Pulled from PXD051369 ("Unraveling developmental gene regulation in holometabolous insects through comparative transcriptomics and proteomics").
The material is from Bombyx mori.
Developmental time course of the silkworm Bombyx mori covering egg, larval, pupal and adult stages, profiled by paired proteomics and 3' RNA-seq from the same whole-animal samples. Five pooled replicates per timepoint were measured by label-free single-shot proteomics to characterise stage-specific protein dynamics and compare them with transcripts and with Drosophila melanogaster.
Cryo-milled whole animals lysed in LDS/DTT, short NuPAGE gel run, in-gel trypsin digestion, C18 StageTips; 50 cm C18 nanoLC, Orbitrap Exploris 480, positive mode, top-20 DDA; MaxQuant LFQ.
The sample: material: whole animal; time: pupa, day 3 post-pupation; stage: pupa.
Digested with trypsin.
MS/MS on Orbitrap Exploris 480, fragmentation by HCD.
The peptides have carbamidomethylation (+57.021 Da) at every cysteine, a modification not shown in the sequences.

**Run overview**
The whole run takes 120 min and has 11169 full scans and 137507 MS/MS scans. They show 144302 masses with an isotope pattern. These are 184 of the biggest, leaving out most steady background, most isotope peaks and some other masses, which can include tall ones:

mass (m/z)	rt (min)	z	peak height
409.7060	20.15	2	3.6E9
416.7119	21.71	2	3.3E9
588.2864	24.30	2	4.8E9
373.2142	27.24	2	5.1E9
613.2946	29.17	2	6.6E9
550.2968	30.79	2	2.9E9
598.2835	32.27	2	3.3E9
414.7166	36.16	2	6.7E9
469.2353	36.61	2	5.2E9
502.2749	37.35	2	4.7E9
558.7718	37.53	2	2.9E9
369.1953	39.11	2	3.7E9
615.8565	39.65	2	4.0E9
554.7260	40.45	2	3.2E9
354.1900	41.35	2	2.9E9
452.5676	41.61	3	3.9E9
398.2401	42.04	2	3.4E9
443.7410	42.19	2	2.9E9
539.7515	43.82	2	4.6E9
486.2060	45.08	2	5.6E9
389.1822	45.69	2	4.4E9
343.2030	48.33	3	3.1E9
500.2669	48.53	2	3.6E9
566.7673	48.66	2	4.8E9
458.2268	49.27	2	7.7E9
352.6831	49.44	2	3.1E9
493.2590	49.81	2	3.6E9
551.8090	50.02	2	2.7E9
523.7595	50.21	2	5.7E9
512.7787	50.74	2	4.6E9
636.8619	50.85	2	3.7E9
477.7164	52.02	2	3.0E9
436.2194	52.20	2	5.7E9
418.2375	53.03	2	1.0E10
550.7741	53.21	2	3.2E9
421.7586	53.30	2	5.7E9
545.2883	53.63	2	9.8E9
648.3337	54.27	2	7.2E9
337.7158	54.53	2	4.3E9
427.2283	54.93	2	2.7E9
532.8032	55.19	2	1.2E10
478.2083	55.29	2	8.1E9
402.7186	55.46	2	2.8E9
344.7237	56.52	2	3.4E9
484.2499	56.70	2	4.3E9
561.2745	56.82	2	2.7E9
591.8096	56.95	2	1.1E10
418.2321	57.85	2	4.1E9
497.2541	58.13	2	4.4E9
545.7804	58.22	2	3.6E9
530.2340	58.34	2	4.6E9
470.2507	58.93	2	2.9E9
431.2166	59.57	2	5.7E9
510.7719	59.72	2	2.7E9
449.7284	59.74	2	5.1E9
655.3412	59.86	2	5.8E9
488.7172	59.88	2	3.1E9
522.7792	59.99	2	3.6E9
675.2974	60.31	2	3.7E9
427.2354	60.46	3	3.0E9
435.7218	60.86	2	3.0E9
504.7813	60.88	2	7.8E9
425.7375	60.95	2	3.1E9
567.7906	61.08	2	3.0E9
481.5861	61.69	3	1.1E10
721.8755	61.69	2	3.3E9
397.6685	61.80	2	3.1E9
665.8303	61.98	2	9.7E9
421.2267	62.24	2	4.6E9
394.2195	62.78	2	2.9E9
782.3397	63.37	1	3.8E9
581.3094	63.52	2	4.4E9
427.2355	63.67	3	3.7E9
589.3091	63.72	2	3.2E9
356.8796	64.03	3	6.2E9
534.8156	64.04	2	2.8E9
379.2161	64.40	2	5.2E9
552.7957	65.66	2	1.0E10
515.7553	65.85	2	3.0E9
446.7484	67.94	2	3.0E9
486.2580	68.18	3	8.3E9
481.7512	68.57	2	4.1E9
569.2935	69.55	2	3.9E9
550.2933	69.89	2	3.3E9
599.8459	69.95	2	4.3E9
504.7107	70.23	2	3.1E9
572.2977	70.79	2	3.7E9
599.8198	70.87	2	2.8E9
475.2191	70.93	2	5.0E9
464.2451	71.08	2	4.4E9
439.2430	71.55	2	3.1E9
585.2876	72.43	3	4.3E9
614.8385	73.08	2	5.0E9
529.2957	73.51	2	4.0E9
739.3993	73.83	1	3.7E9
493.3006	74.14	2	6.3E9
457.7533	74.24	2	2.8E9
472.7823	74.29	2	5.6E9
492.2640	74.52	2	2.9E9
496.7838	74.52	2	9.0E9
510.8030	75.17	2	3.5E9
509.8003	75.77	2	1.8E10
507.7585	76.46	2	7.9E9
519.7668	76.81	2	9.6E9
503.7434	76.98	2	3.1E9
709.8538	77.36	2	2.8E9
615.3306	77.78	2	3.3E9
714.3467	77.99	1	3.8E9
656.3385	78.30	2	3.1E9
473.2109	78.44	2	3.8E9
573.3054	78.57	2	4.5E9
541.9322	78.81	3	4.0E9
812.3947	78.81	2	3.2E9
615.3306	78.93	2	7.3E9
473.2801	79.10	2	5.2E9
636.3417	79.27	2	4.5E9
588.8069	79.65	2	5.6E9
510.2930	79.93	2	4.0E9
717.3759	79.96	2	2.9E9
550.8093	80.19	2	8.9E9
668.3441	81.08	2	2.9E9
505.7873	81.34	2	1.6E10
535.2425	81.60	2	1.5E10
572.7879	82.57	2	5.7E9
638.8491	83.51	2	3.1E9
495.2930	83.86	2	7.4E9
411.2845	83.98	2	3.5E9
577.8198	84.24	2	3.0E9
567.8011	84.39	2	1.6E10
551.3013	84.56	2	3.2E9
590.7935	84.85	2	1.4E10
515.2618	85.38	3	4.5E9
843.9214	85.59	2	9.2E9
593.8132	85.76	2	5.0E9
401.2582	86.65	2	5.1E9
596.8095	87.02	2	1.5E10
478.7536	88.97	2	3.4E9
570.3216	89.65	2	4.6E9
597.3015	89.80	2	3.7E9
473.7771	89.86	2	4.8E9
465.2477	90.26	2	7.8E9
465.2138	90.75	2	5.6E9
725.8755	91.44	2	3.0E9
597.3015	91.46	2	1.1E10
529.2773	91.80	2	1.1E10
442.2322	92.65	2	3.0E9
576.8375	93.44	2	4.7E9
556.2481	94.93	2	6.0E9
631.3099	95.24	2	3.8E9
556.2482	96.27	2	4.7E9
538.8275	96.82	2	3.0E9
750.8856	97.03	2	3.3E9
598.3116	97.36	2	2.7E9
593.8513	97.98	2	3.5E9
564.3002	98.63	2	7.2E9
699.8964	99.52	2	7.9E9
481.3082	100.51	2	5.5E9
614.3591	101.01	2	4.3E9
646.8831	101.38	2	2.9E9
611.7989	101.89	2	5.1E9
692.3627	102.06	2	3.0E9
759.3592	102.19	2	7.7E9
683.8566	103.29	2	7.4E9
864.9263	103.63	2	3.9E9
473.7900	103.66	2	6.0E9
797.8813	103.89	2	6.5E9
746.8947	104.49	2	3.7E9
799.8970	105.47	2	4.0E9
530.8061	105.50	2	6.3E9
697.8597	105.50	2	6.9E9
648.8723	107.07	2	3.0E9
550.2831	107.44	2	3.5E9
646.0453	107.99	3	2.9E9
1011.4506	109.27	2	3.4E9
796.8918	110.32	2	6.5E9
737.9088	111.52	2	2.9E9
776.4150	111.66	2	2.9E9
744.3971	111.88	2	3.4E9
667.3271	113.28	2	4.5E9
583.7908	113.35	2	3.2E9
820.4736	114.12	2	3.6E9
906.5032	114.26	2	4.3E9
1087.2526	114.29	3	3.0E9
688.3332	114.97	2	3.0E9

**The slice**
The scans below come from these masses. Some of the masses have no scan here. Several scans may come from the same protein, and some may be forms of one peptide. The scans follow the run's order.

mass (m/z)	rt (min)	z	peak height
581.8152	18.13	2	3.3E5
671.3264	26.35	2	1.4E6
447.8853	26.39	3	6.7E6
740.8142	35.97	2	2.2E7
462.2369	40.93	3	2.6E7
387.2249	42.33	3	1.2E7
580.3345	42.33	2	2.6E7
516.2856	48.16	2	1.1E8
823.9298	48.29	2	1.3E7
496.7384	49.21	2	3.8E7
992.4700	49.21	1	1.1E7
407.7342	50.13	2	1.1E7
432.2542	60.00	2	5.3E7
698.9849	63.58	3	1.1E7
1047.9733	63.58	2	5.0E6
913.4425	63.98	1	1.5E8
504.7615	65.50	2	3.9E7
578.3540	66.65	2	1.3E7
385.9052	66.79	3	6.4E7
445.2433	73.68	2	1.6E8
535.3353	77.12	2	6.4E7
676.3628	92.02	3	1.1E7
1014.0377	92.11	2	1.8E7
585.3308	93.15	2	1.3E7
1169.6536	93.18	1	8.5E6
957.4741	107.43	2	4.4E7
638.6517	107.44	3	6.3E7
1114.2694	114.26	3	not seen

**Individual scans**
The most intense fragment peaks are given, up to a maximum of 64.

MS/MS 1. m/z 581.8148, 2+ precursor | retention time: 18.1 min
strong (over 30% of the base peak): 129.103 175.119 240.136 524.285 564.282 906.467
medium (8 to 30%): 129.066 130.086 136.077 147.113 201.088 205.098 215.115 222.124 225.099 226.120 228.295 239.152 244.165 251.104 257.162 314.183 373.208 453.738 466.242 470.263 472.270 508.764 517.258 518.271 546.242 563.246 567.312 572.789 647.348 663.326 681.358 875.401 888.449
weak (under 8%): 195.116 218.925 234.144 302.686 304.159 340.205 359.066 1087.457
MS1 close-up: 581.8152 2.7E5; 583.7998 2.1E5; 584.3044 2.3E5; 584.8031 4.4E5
Marked peaks: 147.113 is y1 +K | 373.208 is y3 +PE | 470.263 is y4 +P | 567.312 is y5 +P | 681.358 is y7 +GG | 906.467 is y9 +PQ | 453.738 is y9(2+) | 257.162 is b2 +KQ | 508.764 is b10(2+) | 129.103 is y1-H2O | 130.086 is y1-NH3 | 304.159 is y6-NH3(2+) | 888.449 is y9-H2O | 239.152 is b2-H2O | 240.136 is b2-NH3
Shortlist:
  KQPQGGPPPEK [95%]
Source protein: Staphylococcal nuclease domain-containing protein 1 (Tudor-SN, D9N4J4)

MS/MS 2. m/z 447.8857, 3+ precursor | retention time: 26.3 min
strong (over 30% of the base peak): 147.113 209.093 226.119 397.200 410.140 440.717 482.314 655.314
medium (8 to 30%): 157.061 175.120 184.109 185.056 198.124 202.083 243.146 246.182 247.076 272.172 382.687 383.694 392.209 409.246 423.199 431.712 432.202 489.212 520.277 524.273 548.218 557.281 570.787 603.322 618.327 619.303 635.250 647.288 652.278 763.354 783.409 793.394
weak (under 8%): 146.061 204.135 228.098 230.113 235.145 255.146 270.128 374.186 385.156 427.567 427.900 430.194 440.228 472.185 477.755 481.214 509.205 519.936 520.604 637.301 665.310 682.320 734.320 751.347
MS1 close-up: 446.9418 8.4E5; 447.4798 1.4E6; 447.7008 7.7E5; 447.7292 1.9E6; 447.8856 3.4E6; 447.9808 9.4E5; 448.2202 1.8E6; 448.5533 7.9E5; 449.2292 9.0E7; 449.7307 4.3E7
Marked peaks: 175.120 is y1 +R | 272.172 is y2 +P | 482.314 is y4 +PI | 477.755 is y8(2+) | 570.787 is y10(2+) +AD | 202.083 is b2 +SN | 255.146 is y2-NH3 | 185.056 is b2-NH3
Shortlist:
  SNADDDNKPIPR [85%]
Source protein: Staphylococcal nuclease domain-containing protein 1 (Tudor-SN, D9N4J4)

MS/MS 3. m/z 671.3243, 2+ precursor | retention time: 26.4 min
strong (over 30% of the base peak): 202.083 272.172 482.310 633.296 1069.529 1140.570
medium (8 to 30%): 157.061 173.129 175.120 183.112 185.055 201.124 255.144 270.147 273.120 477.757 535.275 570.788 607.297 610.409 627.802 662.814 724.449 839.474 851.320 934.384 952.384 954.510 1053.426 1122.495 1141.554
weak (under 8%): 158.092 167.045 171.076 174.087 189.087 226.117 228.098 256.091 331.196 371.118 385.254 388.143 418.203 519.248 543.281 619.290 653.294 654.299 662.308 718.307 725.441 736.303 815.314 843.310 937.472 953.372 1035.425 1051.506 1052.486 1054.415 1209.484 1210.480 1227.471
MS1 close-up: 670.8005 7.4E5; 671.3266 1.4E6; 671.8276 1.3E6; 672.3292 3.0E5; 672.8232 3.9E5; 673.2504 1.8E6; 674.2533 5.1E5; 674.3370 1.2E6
The same neutral mass as scan 2, at another charge and at about the same time. Recurring here: that scan's b2, y1, y2, y4, y8(2+) and y10(2+).
Marked peaks: 175.120 is y1 +R | 272.172 is y2 +P | 385.254 is y3 +I | 482.310 is y4 +P | 610.409 is y5 +K | 724.449 is y6 +N | 839.474 is y7 +D | 954.510 is y8 +D | 477.757 is y8(2+) | 1069.529 is y9 +D | 535.275 is y9(2+) | 1140.570 is y10 +A | 570.788 is y10(2+) | 627.802 is y11(2+) +N | 202.083 is b2 +SN | 273.120 is b3 +A | 388.143 is b4 +D | 158.092 is y1-NH3 | 255.144 is y2-NH3 | 937.472 is y8-NH3 | 1051.506 is y9-H2O | 619.290 is y11-NH3(2+) | 185.055 is b2-NH3 | 256.091 is b3-NH3 | 371.118 is b4-NH3 | 843.310 is b8-NH3 | 174.087 is a2 | 662.814 is precursor-NH3(2+)
Shortlist:
  SNADDDNKPIPR [99%]
Source protein: Staphylococcal nuclease domain-containing protein 1 (Tudor-SN, D9N4J4)

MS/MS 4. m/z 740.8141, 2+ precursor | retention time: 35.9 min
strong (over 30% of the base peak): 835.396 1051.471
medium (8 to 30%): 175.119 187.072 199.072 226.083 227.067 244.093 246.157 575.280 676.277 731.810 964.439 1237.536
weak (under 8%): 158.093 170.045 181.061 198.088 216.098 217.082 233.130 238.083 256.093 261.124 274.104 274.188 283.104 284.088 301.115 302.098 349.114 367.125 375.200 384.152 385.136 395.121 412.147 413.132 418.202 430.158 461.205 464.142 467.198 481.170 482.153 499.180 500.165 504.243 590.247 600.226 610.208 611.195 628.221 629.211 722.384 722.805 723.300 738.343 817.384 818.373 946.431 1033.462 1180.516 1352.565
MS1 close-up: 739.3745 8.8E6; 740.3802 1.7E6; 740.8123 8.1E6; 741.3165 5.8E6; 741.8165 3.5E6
Marked peaks: 175.119 is y1 +R | 246.157 is y2 +A | 375.200 is y3 +E | 504.243 is y4 +E | 575.280 is y5 +A | 738.343 is y6 +Y | 835.396 is y7 +P | 418.202 is y7(2+) | 964.439 is y8 +E | 1051.471 is y9 +S | 1180.516 is y10 +E | 1237.536 is y11 +G | 1352.565 is y12 +D | 244.093 is b2 +QD | 301.115 is b3 +G | 430.158 is b4 +E | 158.093 is y1-NH3 | 817.384 is y7-H2O | 818.373 is y7-NH3 | 946.431 is y8-H2O | 1033.462 is y9-H2O | 226.083 is b2-H2O | 227.067 is b2-NH3 | 283.104 is b3-H2O | 284.088 is b3-NH3 | 412.147 is b4-H2O | 413.132 is b4-NH3 | 499.180 is b5-H2O | 500.165 is b5-NH3 | 628.221 is b6-H2O | 629.211 is b6-NH3 | 216.098 is a2 | 731.810 is precursor-H2O(2+) | 187.072 is int. GE | 199.072 is int. ES-H2O | 217.082 is int. ES | 233.130 is int. PY-CO | 256.093 is int. GES-H2O | 261.124 is int. PY | 274.104 is int. GES | 302.098 is int. DGE | 461.205 is int. EPYA | 590.247 is int. PYAEE
Shortlist:
  QDGESEPYAEEAR [99%]
Source protein: Staphylococcal nuclease domain-containing protein 1 (Tudor-SN, D9N4J4)

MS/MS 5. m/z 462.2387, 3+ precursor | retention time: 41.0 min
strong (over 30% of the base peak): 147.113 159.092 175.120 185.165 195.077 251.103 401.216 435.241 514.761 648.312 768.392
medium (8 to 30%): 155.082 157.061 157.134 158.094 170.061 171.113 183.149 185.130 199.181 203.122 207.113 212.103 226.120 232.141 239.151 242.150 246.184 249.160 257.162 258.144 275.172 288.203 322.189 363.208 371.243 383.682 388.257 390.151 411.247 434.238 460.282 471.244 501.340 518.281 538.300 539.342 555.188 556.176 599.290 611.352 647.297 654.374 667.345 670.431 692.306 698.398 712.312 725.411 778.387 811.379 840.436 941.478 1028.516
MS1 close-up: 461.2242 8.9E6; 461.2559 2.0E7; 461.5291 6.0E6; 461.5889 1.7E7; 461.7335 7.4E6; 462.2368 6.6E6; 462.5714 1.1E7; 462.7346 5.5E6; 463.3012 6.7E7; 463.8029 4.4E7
Marked peaks: 175.120 is y1 +R | 411.247 is y3 +HV | 539.342 is y4 +K | 654.374 is y5 +D | 725.411 is y6 +A | 363.208 is y6(2+) | 840.436 is y7 +D | 941.478 is y8 +T | 471.244 is y8(2+) | 1028.516 is y9 +S | 514.761 is y9(2+) | 171.113 is b2 +GI | 158.094 is y1-NH3 | 257.162 is y2-NH3 | 599.290 is y10-NH3(2+) | 159.092 is Imm-W
Shortlist:
  GIWSTDADKHVR [99%]
Source protein: Staphylococcal nuclease domain-containing protein 1 (Tudor-SN, D9N4J4)

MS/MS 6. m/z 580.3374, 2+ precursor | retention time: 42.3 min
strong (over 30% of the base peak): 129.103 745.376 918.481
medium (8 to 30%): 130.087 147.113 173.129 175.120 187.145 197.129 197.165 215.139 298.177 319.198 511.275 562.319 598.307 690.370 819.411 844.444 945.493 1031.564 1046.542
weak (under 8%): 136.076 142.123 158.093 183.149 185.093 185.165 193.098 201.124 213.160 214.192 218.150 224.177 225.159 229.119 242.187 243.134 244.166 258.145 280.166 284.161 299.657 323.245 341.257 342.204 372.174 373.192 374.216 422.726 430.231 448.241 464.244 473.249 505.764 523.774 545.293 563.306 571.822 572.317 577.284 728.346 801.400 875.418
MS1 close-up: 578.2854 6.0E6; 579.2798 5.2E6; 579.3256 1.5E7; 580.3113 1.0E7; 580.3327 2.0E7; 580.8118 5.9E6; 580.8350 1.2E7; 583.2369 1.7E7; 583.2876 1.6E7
Marked peaks: 147.113 is y1 +K | 218.150 is y2 +A | 319.198 is y3 +T | 448.241 is y4 +E | 577.284 is y5 +E | 690.370 is y6 +I | 819.411 is y7 +E | 918.481 is y8 +V | 1031.564 is y9 +L | 242.187 is b2 +KL | 341.257 is b3 +V | 129.103 is y1-H2O | 130.087 is y1-NH3 | 201.124 is y2-NH3 | 430.231 is y4-H2O | 801.400 is y7-H2O | 224.177 is b2-H2O | 225.159 is b2-NH3 | 323.245 is b3-H2O | 214.192 is a2 | 571.822 is precursor-NH3(2+) | 342.204 is int. LVE | 372.174 is int. EIE
Shortlist:
  KLVEIEETAK [90%]
Source protein: Staphylococcal nuclease domain-containing protein 1 (Tudor-SN, D9N4J4)
Another precursor seems to contribute: ITTVFSHAQR (2+, m/z 580.31): 175.120 is y1 | 215.139 is b2 | 374.216 is y3 | 511.275 is y4 | 598.307 is y5 | 745.376 is y6 | 844.444 is y7 | 945.493 is y8 | 1046.542 is y9

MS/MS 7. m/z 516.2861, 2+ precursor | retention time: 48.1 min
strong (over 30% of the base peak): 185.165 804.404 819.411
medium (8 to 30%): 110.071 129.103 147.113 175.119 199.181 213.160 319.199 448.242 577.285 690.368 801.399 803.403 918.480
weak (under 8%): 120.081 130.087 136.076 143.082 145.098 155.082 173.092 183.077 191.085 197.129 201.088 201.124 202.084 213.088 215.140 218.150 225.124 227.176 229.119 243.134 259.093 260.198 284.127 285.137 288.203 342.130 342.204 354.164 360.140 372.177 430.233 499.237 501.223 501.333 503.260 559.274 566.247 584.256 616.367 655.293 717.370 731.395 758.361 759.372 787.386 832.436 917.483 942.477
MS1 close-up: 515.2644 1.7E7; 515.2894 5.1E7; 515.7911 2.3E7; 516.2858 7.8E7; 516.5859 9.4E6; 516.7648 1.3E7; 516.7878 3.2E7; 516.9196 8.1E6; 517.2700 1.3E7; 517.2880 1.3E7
Against scan 6, this peptide measures about 128.10 Da lighter. Recurring here: scan 6's y1, y2, y3, y4, y5, y6, y7 and y8. Shifted by that mass: that scan's b3 to 213.160 (b2 here).
Marked peaks: 147.113 is y1 +K | 218.150 is y2 +A | 319.199 is y3 +T | 448.242 is y4 +E | 577.285 is y5 +E | 690.368 is y6 +I | 819.411 is y7 +E | 918.480 is y8 +V | 213.160 is b2 +LV | 342.204 is b3 +E | 129.103 is y1-H2O | 130.087 is y1-NH3 | 201.124 is y2-NH3 | 430.233 is y4-H2O | 559.274 is y5-H2O | 801.399 is y7-H2O | 185.165 is a2 | 145.098 is int. TA-CO | 155.082 is int. TA-H2O | 173.092 is int. TA | 215.140 is int. EI-CO | 225.124 is int. EI-H2O | 229.119 is int. VE | 243.134 is int. EI | 259.093 is int. EE | 342.130 is int. EET-H2O | 360.140 is int. EET | 372.177 is int. EIE | 501.223 is int. EIEE
Shortlist:
  LVEIEETAK [99%]
Source protein: Staphylococcal nuclease domain-containing protein 1 (Tudor-SN, D9N4J4)

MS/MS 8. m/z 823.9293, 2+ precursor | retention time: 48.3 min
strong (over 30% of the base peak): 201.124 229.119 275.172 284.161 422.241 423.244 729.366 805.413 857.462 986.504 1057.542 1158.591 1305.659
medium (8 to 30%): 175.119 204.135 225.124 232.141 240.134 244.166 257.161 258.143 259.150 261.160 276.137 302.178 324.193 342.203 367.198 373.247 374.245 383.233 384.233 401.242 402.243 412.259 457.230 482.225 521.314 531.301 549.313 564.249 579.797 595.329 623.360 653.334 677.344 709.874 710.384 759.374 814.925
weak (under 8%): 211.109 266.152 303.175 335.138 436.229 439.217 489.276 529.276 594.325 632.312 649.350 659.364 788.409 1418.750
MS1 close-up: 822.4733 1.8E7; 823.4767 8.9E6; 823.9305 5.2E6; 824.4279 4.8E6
Marked peaks: 175.119 is y1 +R | 632.312 is y6 | 729.366 is y7 +P | 857.462 is y8 +K | 986.504 is y9 +E | 1057.542 is y10 +A | 529.276 is y10(2+) | 1158.591 is y11 +T | 579.797 is y11(2+) | 1305.659 is y12 +F | 653.334 is y12(2+) | 1418.750 is y13 +I | 709.874 is y13(2+) | 229.119 is b2 +EV | 342.203 is b3 +I | 489.276 is b4 +F | 211.109 is b2-H2O | 324.193 is b3-H2O | 201.124 is a2 | 814.925 is precursor-H2O(2+) | 261.160 is int. IF
Shortlist:
  EVIFTAEKPANSANR [99%]
Source protein: Staphylococcal nuclease domain-containing protein 1 (Tudor-SN, D9N4J4)

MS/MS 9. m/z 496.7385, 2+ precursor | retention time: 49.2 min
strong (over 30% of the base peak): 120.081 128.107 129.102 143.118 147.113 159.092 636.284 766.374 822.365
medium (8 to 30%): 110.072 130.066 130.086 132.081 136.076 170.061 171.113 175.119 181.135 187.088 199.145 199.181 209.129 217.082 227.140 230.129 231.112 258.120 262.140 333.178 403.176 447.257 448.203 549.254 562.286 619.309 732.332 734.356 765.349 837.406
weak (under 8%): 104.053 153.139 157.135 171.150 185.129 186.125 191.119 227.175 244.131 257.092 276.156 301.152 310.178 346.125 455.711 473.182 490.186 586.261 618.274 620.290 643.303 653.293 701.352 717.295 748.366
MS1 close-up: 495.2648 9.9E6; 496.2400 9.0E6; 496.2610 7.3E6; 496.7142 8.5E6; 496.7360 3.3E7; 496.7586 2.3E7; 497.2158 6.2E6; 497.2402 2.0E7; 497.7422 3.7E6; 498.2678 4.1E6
Compared with scan 5, the neutral mass is about 392.23 Da lighter. Shared peaks include scan 5's b2. Shifted by that mass: that scan's y4 to 147.113 (y1 here), y5 to 262.140 (y2 here), y6 to 333.178 (y3 here), y7 to 448.203 (y4 here), y8 to 549.254 (y5 here).
Marked peaks: 147.113 is y1 +K | 262.140 is y2 +D | 333.178 is y3 +A | 448.203 is y4 +D | 549.254 is y5 +T | 636.284 is y6 +S | 822.365 is y7 +W | 171.113 is b2 +GI | 129.102 is y1-H2O | 130.086 is y1-NH3 | 244.131 is y2-H2O | 618.274 is y6-H2O | 403.176 is y7-NH3(2+) | 143.118 is a2 | 159.092 is Imm-W
Shortlist:
  GIWSTDADK [99%]
Source protein: Staphylococcal nuclease domain-containing protein 1 (Tudor-SN, D9N4J4)

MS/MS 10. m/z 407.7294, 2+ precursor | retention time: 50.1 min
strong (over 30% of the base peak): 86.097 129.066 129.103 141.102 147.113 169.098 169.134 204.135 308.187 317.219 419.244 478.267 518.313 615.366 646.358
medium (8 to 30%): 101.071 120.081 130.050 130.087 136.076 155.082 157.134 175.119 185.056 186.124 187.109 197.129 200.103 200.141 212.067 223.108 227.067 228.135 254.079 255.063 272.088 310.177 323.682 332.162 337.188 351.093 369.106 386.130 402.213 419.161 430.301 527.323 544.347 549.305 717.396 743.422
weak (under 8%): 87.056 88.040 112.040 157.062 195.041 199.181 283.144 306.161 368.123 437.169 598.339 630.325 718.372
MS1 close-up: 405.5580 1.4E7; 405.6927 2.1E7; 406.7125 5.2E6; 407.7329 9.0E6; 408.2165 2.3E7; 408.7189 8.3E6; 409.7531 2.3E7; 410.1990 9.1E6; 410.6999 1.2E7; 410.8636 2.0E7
Marked peaks: 147.113 is y1 +K | 310.177 is y2 +Y | 478.267 is y4 +PA | 549.305 is y5 +A | 646.358 is y6 +P | 323.682 is y6(2+) | 717.396 is y7 +A | 169.098 is b2 +PA | 337.188 is b4 +PA | 129.103 is y1-H2O | 130.087 is y1-NH3 | 141.102 is a2 | 332.162 is int. PAY | 136.076 is Imm-Y
Shortlist:
  PAPAPAYK [99%]
Source protein: Staphylococcal nuclease domain-containing protein 1 (Tudor-SN, D9N4J4)

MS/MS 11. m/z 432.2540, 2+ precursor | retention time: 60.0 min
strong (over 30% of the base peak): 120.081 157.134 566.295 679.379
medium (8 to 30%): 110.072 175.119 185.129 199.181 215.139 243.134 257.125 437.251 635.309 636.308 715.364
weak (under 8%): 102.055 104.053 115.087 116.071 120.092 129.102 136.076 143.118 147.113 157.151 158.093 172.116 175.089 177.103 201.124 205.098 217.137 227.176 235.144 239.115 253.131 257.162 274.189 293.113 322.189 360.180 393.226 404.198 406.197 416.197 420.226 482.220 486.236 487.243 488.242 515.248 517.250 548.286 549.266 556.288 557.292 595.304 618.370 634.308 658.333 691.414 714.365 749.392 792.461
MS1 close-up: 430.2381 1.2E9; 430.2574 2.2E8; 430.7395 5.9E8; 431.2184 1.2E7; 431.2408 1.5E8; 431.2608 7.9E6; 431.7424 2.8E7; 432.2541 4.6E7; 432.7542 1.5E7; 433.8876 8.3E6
Marked peaks: 175.119 is y1 +R | 274.189 is y2 +V | 437.251 is y3 +Y | 566.295 is y4 +E | 679.379 is y5 +I | 792.461 is y6 +I | 185.129 is b2 +AI | 158.093 is y1-NH3 | 257.162 is y2-NH3 | 420.226 is y3-NH3 | 548.286 is y4-H2O | 549.266 is y4-NH3 | 157.134 is a2 | 199.181 is int. II-CO | 215.139 is int. IE-CO | 227.176 is int. II | 243.134 is int. IE | 293.113 is int. EY | 406.197 is int. IEY | 102.055 is Imm-E | 136.076 is Imm-Y
Shortlist:
  AIIEYVR [99%]
Source protein: Staphylococcal nuclease domain-containing protein 1 (Tudor-SN, D9N4J4)

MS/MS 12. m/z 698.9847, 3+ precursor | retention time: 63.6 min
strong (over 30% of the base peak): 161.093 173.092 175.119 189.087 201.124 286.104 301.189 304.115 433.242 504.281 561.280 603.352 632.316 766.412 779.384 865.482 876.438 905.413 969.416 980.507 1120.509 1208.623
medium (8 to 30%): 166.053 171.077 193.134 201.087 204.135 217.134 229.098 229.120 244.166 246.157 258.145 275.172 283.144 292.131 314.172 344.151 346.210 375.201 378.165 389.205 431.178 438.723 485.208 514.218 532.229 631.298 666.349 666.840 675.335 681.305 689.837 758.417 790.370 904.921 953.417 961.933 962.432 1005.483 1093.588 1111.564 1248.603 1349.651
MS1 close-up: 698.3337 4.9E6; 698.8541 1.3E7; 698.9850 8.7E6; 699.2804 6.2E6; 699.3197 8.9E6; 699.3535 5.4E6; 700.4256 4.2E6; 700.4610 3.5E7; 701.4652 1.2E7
Marked peaks: 175.119 is y1 +R | 246.157 is y2 +A | 375.201 is y3 +E | 561.280 is y4 +W | 632.316 is y5 +A | 779.384 is y6 +F | 876.438 is y7 +P | 438.723 is y7(2+) | 1005.483 is y8 +E | 1120.509 is y9 +D | 1248.603 is y10 +K | 1349.651 is y11 +T | 675.335 is y11(2+) | 790.370 is y13(2+) +TE | 961.933 is y16(2+) +NND | 173.092 is b2 +TA | 953.417 is y16-NH3(2+) | 962.432 is y16(2+) iso1
Shortlist:
  TANNDTETKDEPFAWEAR [99%]
Source protein: Staphylococcal nuclease domain-containing protein 1 (Tudor-SN, D9N4J4)
Another precursor seems to contribute: TSDIDVYVASAQK (2+, m/z 698.85): 189.087 is b2 | 275.172 is y2 | 304.115 is b3 | 346.210 is y3 | 433.242 is y4 | 504.281 is y5 | 532.229 is b5 | 603.352 is y6 | 631.298 is b6 | 766.412 is y7 | 865.482 is y8 | 980.507 is y9 | 1093.588 is y10 | 1208.623 is y11

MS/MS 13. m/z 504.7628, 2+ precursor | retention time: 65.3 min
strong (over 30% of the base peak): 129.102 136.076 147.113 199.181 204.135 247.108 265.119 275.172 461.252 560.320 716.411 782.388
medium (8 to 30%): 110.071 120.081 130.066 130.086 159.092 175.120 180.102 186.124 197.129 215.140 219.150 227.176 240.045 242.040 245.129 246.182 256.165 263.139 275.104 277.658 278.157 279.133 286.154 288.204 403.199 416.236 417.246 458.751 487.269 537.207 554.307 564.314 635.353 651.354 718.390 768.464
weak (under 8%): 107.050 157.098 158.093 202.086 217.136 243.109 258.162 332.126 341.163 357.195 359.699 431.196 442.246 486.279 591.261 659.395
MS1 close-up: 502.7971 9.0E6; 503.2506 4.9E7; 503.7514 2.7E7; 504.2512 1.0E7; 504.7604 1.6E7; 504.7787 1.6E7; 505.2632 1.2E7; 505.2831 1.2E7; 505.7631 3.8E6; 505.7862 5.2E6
Marked peaks: 147.113 is y1 +K | 204.135 is y2 +G | 275.172 is y3 +A | 461.252 is y4 +W | 560.320 is y5 +V | 659.395 is y6 +V | 716.411 is y7 +G | 129.102 is y1-H2O | 130.086 is y1-NH3 | 186.124 is y2-H2O | 275.104 is b2-H2O | 332.126 is b3-H2O | 431.196 is b4-H2O | 265.119 is a2 | 256.165 is int. GVV | 357.195 is int. VWA | 442.246 is int. GVVW | 136.076 is Imm-Y | 159.092 is Imm-W
Shortlist:
  EYGVVWAGK [99%]
Source protein: Staphylococcal nuclease domain-containing protein 1 (Tudor-SN, D9N4J4)

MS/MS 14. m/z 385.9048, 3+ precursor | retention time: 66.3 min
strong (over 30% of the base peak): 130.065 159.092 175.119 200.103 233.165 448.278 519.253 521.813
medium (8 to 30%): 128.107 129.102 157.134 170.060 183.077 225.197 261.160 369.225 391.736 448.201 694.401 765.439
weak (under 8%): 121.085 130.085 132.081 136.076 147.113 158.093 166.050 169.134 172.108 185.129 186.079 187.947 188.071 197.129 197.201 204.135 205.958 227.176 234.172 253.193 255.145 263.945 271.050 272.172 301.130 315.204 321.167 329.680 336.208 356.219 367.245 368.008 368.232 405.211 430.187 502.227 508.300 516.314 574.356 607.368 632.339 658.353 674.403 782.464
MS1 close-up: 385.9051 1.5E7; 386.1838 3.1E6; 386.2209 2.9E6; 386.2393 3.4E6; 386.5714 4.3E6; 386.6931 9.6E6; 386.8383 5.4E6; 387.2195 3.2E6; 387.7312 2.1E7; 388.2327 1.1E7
Marked peaks: 175.119 is y1 +R | 272.172 is y2 +P | 369.225 is y3 +P | 356.219 is y6(2+) +SVR | 782.464 is y7 +A | 391.736 is y7(2+) | 448.278 is y8(2+) +L | 521.813 is y9(2+) +F | 261.160 is b2 +IF | 158.093 is y1-NH3 | 255.145 is y2-NH3 | 508.300 is y4-NH3 | 607.368 is y5-NH3 | 694.401 is y6-NH3 | 765.439 is y7-NH3 | 233.165 is a2 | 157.134 is int. LA-CO | 185.129 is int. LA
Shortlist:
  IFLASVRPPR [99%]
Source protein: Staphylococcal nuclease domain-containing protein 1 (Tudor-SN, D9N4J4)

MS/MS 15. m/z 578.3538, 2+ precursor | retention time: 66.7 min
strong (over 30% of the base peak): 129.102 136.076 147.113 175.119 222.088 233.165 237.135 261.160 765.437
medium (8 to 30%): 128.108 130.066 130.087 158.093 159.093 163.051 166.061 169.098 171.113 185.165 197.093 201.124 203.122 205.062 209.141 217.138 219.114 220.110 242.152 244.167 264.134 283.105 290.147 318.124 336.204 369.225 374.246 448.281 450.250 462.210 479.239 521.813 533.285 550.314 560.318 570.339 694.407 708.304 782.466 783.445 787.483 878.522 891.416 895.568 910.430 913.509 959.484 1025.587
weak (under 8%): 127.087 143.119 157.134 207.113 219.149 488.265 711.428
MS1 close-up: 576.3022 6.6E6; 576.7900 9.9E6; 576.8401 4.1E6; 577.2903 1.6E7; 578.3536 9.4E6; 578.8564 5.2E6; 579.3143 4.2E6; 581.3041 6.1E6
Same neutral mass as scan 14, at another charge and at about the same time. Shared peaks include scan 14's b2, y1, y3, y7, y8(2+) and y9(2+).
Marked peaks: 175.119 is y1 +R | 369.225 is y3 +PP | 711.428 is y6 +SVR | 782.466 is y7 +A | 448.281 is y8(2+) +L | 521.813 is y9(2+) +F | 261.160 is b2 +IF | 374.246 is b3 +L | 787.483 is b7 | 158.093 is y1-NH3 | 694.407 is y6-NH3 | 765.437 is y7-NH3 | 878.522 is y8-NH3 | 1025.587 is y9-NH3 | 233.165 is a2
Shortlist:
  IFLASVRPPR [99%]
Source protein: Staphylococcal nuclease domain-containing protein 1 (Tudor-SN, D9N4J4)

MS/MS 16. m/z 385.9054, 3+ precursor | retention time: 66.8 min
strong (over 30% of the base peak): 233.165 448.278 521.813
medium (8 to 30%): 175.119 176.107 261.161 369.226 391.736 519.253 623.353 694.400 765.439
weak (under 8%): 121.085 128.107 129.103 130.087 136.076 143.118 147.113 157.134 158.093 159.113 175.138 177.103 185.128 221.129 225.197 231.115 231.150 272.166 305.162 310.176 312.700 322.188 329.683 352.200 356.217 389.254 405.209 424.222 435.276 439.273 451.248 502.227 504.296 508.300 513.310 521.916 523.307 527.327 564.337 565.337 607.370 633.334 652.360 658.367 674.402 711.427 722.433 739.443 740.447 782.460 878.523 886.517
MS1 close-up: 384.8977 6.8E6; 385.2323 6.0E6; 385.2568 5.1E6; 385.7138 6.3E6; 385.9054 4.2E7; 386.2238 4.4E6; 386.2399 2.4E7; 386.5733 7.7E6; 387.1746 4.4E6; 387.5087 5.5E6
The same neutral mass as scan 15, at another charge and at about the same time. Shared peaks include scan 15's b2, y1, y3, y6, y7, y8(2+) and y9(2+).
Marked peaks: 175.119 is y1 +R | 369.226 is y3 +PP | 312.700 is y5(2+) +VR | 711.427 is y6 +S | 356.217 is y6(2+) | 782.460 is y7 +A | 391.736 is y7(2+) | 448.278 is y8(2+) +L | 521.813 is y9(2+) +F | 261.161 is b2 +IF | 158.093 is y1-NH3 | 352.200 is y3-NH3 | 508.300 is y4-NH3 | 607.370 is y5-NH3 | 694.400 is y6-NH3 | 765.439 is y7-NH3 | 878.523 is y8-NH3 | 439.273 is y8-H2O(2+) | 233.165 is a2 | 157.134 is int. LA-CO | 185.128 is int. LA
Shortlist:
  IFLASVRPPR [99%]
Source protein: Staphylococcal nuclease domain-containing protein 1 (Tudor-SN, D9N4J4)

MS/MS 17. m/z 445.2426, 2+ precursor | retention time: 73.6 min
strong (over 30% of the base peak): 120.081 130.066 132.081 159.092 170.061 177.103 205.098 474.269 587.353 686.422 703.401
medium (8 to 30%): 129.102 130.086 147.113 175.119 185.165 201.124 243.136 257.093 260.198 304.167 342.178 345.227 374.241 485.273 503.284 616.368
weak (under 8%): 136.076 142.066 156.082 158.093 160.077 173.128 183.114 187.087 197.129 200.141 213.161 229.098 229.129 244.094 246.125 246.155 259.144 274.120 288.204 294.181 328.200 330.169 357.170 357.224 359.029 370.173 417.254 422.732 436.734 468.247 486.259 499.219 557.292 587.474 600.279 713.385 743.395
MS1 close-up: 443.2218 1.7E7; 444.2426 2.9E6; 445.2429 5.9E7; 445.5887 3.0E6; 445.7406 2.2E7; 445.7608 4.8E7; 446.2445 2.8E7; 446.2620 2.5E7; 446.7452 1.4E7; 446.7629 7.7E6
Marked peaks: 147.113 is y1 +K | 260.198 is y2 +L | 374.241 is y3 +N | 503.284 is y4 +E | 616.368 is y5 +I | 703.401 is y6 +S | 274.120 is b2 +WS | 129.102 is y1-H2O | 130.086 is y1-NH3 | 485.273 is y4-H2O | 486.259 is y4-NH3 | 246.125 is a2 | 436.734 is precursor-NH3(2+) | 330.169 is int. SIE | 159.092 is Imm-W
Shortlist:
  WSIENLK [99%]
Source protein: Staphylococcal nuclease domain-containing protein 1 (Tudor-SN, D9N4J4)

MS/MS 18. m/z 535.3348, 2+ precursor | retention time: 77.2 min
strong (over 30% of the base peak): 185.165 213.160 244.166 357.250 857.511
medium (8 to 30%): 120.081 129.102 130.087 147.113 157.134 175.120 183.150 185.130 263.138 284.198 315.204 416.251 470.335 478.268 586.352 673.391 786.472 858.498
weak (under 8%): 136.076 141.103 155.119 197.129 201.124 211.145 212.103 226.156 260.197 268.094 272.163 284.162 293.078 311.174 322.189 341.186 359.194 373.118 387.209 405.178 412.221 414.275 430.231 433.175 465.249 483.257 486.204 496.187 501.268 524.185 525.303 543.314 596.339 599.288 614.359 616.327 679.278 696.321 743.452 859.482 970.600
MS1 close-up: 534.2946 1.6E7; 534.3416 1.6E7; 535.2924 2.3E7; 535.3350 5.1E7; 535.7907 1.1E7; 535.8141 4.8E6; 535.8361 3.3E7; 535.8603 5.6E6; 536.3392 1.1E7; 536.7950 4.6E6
Marked peaks: 147.113 is y1 +K | 244.166 is y2 +P | 315.204 is y3 +A | 416.251 is y4 +T | 586.352 is y6 +GI | 673.391 is y7 +S | 786.472 is y8 +L | 857.511 is y9 +A | 970.600 is y10 +I | 213.160 is b2 +VI | 284.198 is b3 +A | 129.102 is y1-H2O | 130.087 is y1-NH3 | 226.156 is y2-H2O | 185.165 is a2 | 157.134 is int. IA-CO | 185.130 is int. IA | 201.124 is int. LS | 272.163 is int. ALS | 359.194 is int. SGIT
Shortlist:
  VIALSGITAPK [99%]
Source protein: Staphylococcal nuclease domain-containing protein 1 (Tudor-SN, D9N4J4)

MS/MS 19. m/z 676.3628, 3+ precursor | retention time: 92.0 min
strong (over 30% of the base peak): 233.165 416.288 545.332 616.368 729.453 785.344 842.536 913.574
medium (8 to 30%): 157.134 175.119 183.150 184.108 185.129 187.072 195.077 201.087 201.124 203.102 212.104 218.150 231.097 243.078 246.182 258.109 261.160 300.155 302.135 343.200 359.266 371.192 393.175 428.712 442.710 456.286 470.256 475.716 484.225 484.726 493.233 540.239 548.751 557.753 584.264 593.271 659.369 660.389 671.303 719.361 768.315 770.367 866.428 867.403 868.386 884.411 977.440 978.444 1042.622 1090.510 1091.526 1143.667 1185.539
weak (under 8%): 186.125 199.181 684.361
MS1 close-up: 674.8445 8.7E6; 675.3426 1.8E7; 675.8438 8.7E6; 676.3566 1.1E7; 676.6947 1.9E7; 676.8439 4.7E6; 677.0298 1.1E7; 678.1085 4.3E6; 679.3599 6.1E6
Marked peaks: 246.182 is y2 +VK | 359.266 is y3 +L | 416.288 is y4 +G | 545.332 is y5 +E | 616.368 is y6 +A | 729.453 is y7 +L | 842.536 is y8 +L | 913.574 is y9 +A | 1042.622 is y10 +E | 1143.667 is y11 +T | 212.104 is b2 +NP | 671.303 is b6 | 785.344 is b7 +N | 393.175 is b7(2+) | 884.411 is b8 +V | 442.710 is b8(2+) | 493.233 is b9(2+) +T | 557.753 is b10(2+) +E | 1185.539 is b11 +A | 593.271 is b11(2+) | 195.077 is b2-NH3 | 768.315 is b7-NH3 | 484.225 is b9-H2O(2+) | 484.726 is b9-NH3(2+) | 548.751 is b10-H2O(2+) | 584.264 is b11-H2O(2+) | 184.108 is a2 | 157.134 is int. AL-CO | 185.129 is int. AL | 187.072 is int. EG | 201.087 is int. EA | 201.124 is int. VT | 203.102 is int. TE-CO | 231.097 is int. TE | 258.109 is int. AEG | 300.155 is int. EGL | 302.135 is int. TEA | 371.192 is int. LAEG
Shortlist:
  NPSKDENVTEALLAEGLVK [99%]
Source protein: Staphylococcal nuclease domain-containing protein 1 (Tudor-SN, D9N4J4)

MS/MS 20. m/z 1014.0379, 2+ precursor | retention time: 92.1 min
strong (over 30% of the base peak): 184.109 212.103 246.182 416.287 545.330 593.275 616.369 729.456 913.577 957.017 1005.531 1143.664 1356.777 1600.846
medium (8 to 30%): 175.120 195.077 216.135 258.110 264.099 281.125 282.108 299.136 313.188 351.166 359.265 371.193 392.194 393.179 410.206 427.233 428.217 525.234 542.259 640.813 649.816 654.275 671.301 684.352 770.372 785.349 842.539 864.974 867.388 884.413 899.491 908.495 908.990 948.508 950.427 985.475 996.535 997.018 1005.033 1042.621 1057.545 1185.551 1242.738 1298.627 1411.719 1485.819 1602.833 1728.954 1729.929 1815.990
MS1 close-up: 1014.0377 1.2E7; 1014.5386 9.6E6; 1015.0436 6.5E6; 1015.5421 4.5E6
Same neutral mass as scan 19, in a different charge state and at about the same time. The peaks in common include that scan's y4, y5, y6, y7, y8, y9, y10 and y11.
Marked peaks: 246.182 is y2 +VK | 359.265 is y3 +L | 416.287 is y4 +G | 545.330 is y5 +E | 616.369 is y6 +A | 729.456 is y7 +L | 842.539 is y8 +L | 913.577 is y9 +A | 1042.621 is y10 +E | 1143.664 is y11 +T | 1242.738 is y12 +V | 1356.777 is y13 +N | 1485.819 is y14 +E | 1600.846 is y15 +D | 1728.954 is y16 +K | 864.974 is y16(2+) | 1815.990 is y17 +S | 908.495 is y17(2+) | 957.017 is y18(2+) +P | 212.103 is b2 +NP | 299.136 is b3 +S | 427.233 is b4 +K | 542.259 is b5 +D | 671.301 is b6 +E | 785.349 is b7 +N | 884.413 is b8 +V | 1185.551 is b11 +TEA | 593.275 is b11(2+) | 1298.627 is b12 +L | 649.816 is b12(2+) | 1411.719 is b13 +L | 899.491 is y17-H2O(2+) | 948.508 is y18-NH3(2+) | 195.077 is b2-NH3 | 281.125 is b3-H2O | 282.108 is b3-NH3 | 410.206 is b4-NH3 | 525.234 is b5-NH3 | 654.275 is b6-NH3 | 867.388 is b8-NH3 | 640.813 is b12-H2O(2+) | 184.109 is a2 | 1005.033 is precursor-H2O(2+) | 1005.531 is precursor-NH3(2+) | 216.135 is int. SK | 258.110 is int. AEG | 313.188 is int. PSK | 371.193 is int. LAEG | 428.217 is int. PSKD | 908.990 is y17(2+) iso1
Shortlist:
  NPSKDENVTEALLAEGLVK [99%]
Source protein: Staphylococcal nuclease domain-containing protein 1 (Tudor-SN, D9N4J4)

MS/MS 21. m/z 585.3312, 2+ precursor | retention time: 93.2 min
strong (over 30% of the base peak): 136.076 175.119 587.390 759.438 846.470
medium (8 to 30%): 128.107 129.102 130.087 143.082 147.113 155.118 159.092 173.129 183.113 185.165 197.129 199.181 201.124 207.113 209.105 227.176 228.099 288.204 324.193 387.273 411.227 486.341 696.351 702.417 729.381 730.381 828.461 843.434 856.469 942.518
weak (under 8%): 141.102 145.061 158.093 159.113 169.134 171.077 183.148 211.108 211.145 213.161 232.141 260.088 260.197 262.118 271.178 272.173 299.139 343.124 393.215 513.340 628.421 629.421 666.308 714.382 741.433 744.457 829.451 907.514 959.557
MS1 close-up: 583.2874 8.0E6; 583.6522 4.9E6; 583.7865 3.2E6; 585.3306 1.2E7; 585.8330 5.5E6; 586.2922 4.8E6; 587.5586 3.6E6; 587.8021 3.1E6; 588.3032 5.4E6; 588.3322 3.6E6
Marked peaks: 175.119 is y1 +R | 288.204 is y2 +I | 387.273 is y3 +V | 486.341 is y4 +V | 587.390 is y5 +T | 702.417 is y6 +D | 759.438 is y7 +G | 846.470 is y8 +S | 959.557 is y9 +L | 211.108 is b2 +[-17.0265]-QV | 324.193 is b3 +L | 411.227 is b4 +S | 158.093 is y1-NH3 | 271.178 is y2-NH3 | 741.433 is y7-H2O | 828.461 is y8-H2O | 829.451 is y8-NH3 | 393.215 is b4-H2O | 666.308 is b7-H2O | 183.113 is a2 | 145.061 is int. SG | 173.129 is int. LS-CO | 185.165 is int. VL-CO | 201.124 is int. LS | 213.161 is int. VL | 260.088 is int. SGD
Shortlist:
  [-17.0265]-QVLSGDTVVIR [99%]
Source protein: Staphylococcal nuclease domain-containing protein 1 (Tudor-SN, D9N4J4)

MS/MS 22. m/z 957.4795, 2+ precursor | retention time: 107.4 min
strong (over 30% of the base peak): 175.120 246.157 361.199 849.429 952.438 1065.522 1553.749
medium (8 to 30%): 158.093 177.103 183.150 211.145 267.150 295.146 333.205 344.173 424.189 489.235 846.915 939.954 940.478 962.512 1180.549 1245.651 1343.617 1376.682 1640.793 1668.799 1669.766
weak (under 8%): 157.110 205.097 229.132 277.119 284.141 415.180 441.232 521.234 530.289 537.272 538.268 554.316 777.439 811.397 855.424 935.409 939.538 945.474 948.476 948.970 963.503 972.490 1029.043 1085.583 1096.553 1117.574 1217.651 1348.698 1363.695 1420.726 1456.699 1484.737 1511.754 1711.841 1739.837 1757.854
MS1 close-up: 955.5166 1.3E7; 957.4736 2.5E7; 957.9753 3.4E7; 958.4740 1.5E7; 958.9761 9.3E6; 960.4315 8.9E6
Marked peaks: 175.120 is y1 +R | 246.157 is y2 +A | 538.268 is y4 +YE | 952.438 is y7 +PWM | 1065.522 is y8 +I | 1180.549 is y9 +D | 1343.617 is y10 +Y | 1456.699 is y11 +L | 1553.749 is y12 +P | 855.424 is y13(2+) +R | 205.097 is b2 +GF | 361.199 is b3 +R | 849.429 is b7 | 962.512 is b8 +I | 530.289 is b9(2+) +P | 1245.651 is b10 +W | 1376.682 is b11 +M | 1668.799 is b13 +YE | 1739.837 is b14 +A | 157.110 is y1-H2O | 158.093 is y1-NH3 | 229.132 is y2-NH3 | 521.234 is y4-NH3 | 935.409 is y7-NH3 | 846.915 is y13-NH3(2+) | 344.173 is b3-NH3 | 554.316 is b5-NH3 | 177.103 is a2 | 333.205 is a3 | 1217.651 is a10 | 1348.698 is a11 | 1640.793 is a13 | 1711.841 is a14 | 948.476 is precursor-H2O(2+) | 948.970 is precursor-NH3(2+) | 183.150 is int. PL-CO | 211.145 is int. PL | 284.141 is int. PW | 415.180 is int. PWM | 489.235 is int. PLYD
Shortlist:
  GFRPLYDIPWMYEAR [90%]
Source protein: Staphylococcal nuclease domain-containing protein 1 (Tudor-SN, D9N4J4)

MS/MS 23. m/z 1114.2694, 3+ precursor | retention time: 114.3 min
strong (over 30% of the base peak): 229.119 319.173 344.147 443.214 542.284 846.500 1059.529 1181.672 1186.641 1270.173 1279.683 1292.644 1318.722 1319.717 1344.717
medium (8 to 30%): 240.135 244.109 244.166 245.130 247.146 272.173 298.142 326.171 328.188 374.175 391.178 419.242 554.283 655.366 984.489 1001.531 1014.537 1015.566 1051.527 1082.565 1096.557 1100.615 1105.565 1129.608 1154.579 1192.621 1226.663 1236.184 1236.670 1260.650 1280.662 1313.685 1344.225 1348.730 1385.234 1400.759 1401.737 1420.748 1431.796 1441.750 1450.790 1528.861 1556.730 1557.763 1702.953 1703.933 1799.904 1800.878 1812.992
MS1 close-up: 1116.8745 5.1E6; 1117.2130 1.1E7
Marked peaks: 1181.672 is y11 | 1318.722 is y12 +H | 1431.796 is y13 +L | 1702.953 is y16 +GTI | 344.147 is b3 +DVE | 443.214 is b4 +V | 542.284 is b5 +V | 655.366 is b6 +L | 328.188 is y6-NH3(2+) | 1226.663 is y23-H2O(2+) | 1270.173 is y24-H2O(2+) | 1319.717 is y12 iso1
Shortlist:
  DVEVVLESVNNNNIVGTILHPQGNIAEALLR [90%]
Source protein: Staphylococcal nuclease domain-containing protein 1 (Tudor-SN, D9N4J4)

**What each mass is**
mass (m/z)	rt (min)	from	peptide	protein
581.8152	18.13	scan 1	KQPQGGPPPEK	Tudor-SN
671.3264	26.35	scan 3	SNADDDNKPIPR	Tudor-SN
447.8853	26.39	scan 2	SNADDDNKPIPR	Tudor-SN
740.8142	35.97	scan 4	QDGESEPYAEEAR	Tudor-SN
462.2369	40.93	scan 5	GIWSTDADKHVR	Tudor-SN
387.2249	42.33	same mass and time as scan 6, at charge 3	KLVEIEETAK	Tudor-SN
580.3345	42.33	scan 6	KLVEIEETAK	Tudor-SN
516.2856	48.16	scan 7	LVEIEETAK	Tudor-SN
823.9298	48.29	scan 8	EVIFTAEKPANSANR	Tudor-SN
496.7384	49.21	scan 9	GIWSTDADK	Tudor-SN
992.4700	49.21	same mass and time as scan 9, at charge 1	GIWSTDADK	Tudor-SN
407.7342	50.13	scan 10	PAPAPAYK	Tudor-SN
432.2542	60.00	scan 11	AIIEYVR	Tudor-SN
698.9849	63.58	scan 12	TANNDTETKDEPFAWEAR	Tudor-SN
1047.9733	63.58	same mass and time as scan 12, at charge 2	TANNDTETKDEPFAWEAR	Tudor-SN
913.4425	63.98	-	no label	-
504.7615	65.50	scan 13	EYGVVWAGK	Tudor-SN
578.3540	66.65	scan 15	IFLASVRPPR	Tudor-SN
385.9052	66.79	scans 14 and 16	IFLASVRPPR	Tudor-SN
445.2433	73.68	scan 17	WSIENLK	Tudor-SN
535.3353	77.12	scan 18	VIALSGITAPK	Tudor-SN
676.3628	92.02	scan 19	NPSKDENVTEALLAEGLVK	Tudor-SN
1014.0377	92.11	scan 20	NPSKDENVTEALLAEGLVK	Tudor-SN
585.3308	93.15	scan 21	[-17.0265]-QVLSGDTVVIR	Tudor-SN
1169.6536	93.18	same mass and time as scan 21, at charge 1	[-17.0265]-QVLSGDTVVIR	Tudor-SN
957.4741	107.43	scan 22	GFRPLYDIPWMYEAR	Tudor-SN
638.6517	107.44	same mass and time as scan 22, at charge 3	GFRPLYDIPWMYEAR	Tudor-SN
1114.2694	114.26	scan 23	DVEVVLESVNNNNIVGTILHPQGNIAEALLR	Tudor-SN

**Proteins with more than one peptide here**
- Scans 1, 2, 3, 4, 5, 6, 7, 8, 9, 10, 11, 12, 13, 14, 15, 16, 17, 18, 19, 20, 21, 22 and 23: 19 peptides of Staphylococcal nuclease domain-containing protein 1 (Tudor-SN, D9N4J4). These scans cover residues 4-11, 17-49, 55-72, 83-125, 138-147, 152-163, 167-173, 186-192, 222-234, 245-275, 347-356, 359-370 and 373-387 of its 888 residues.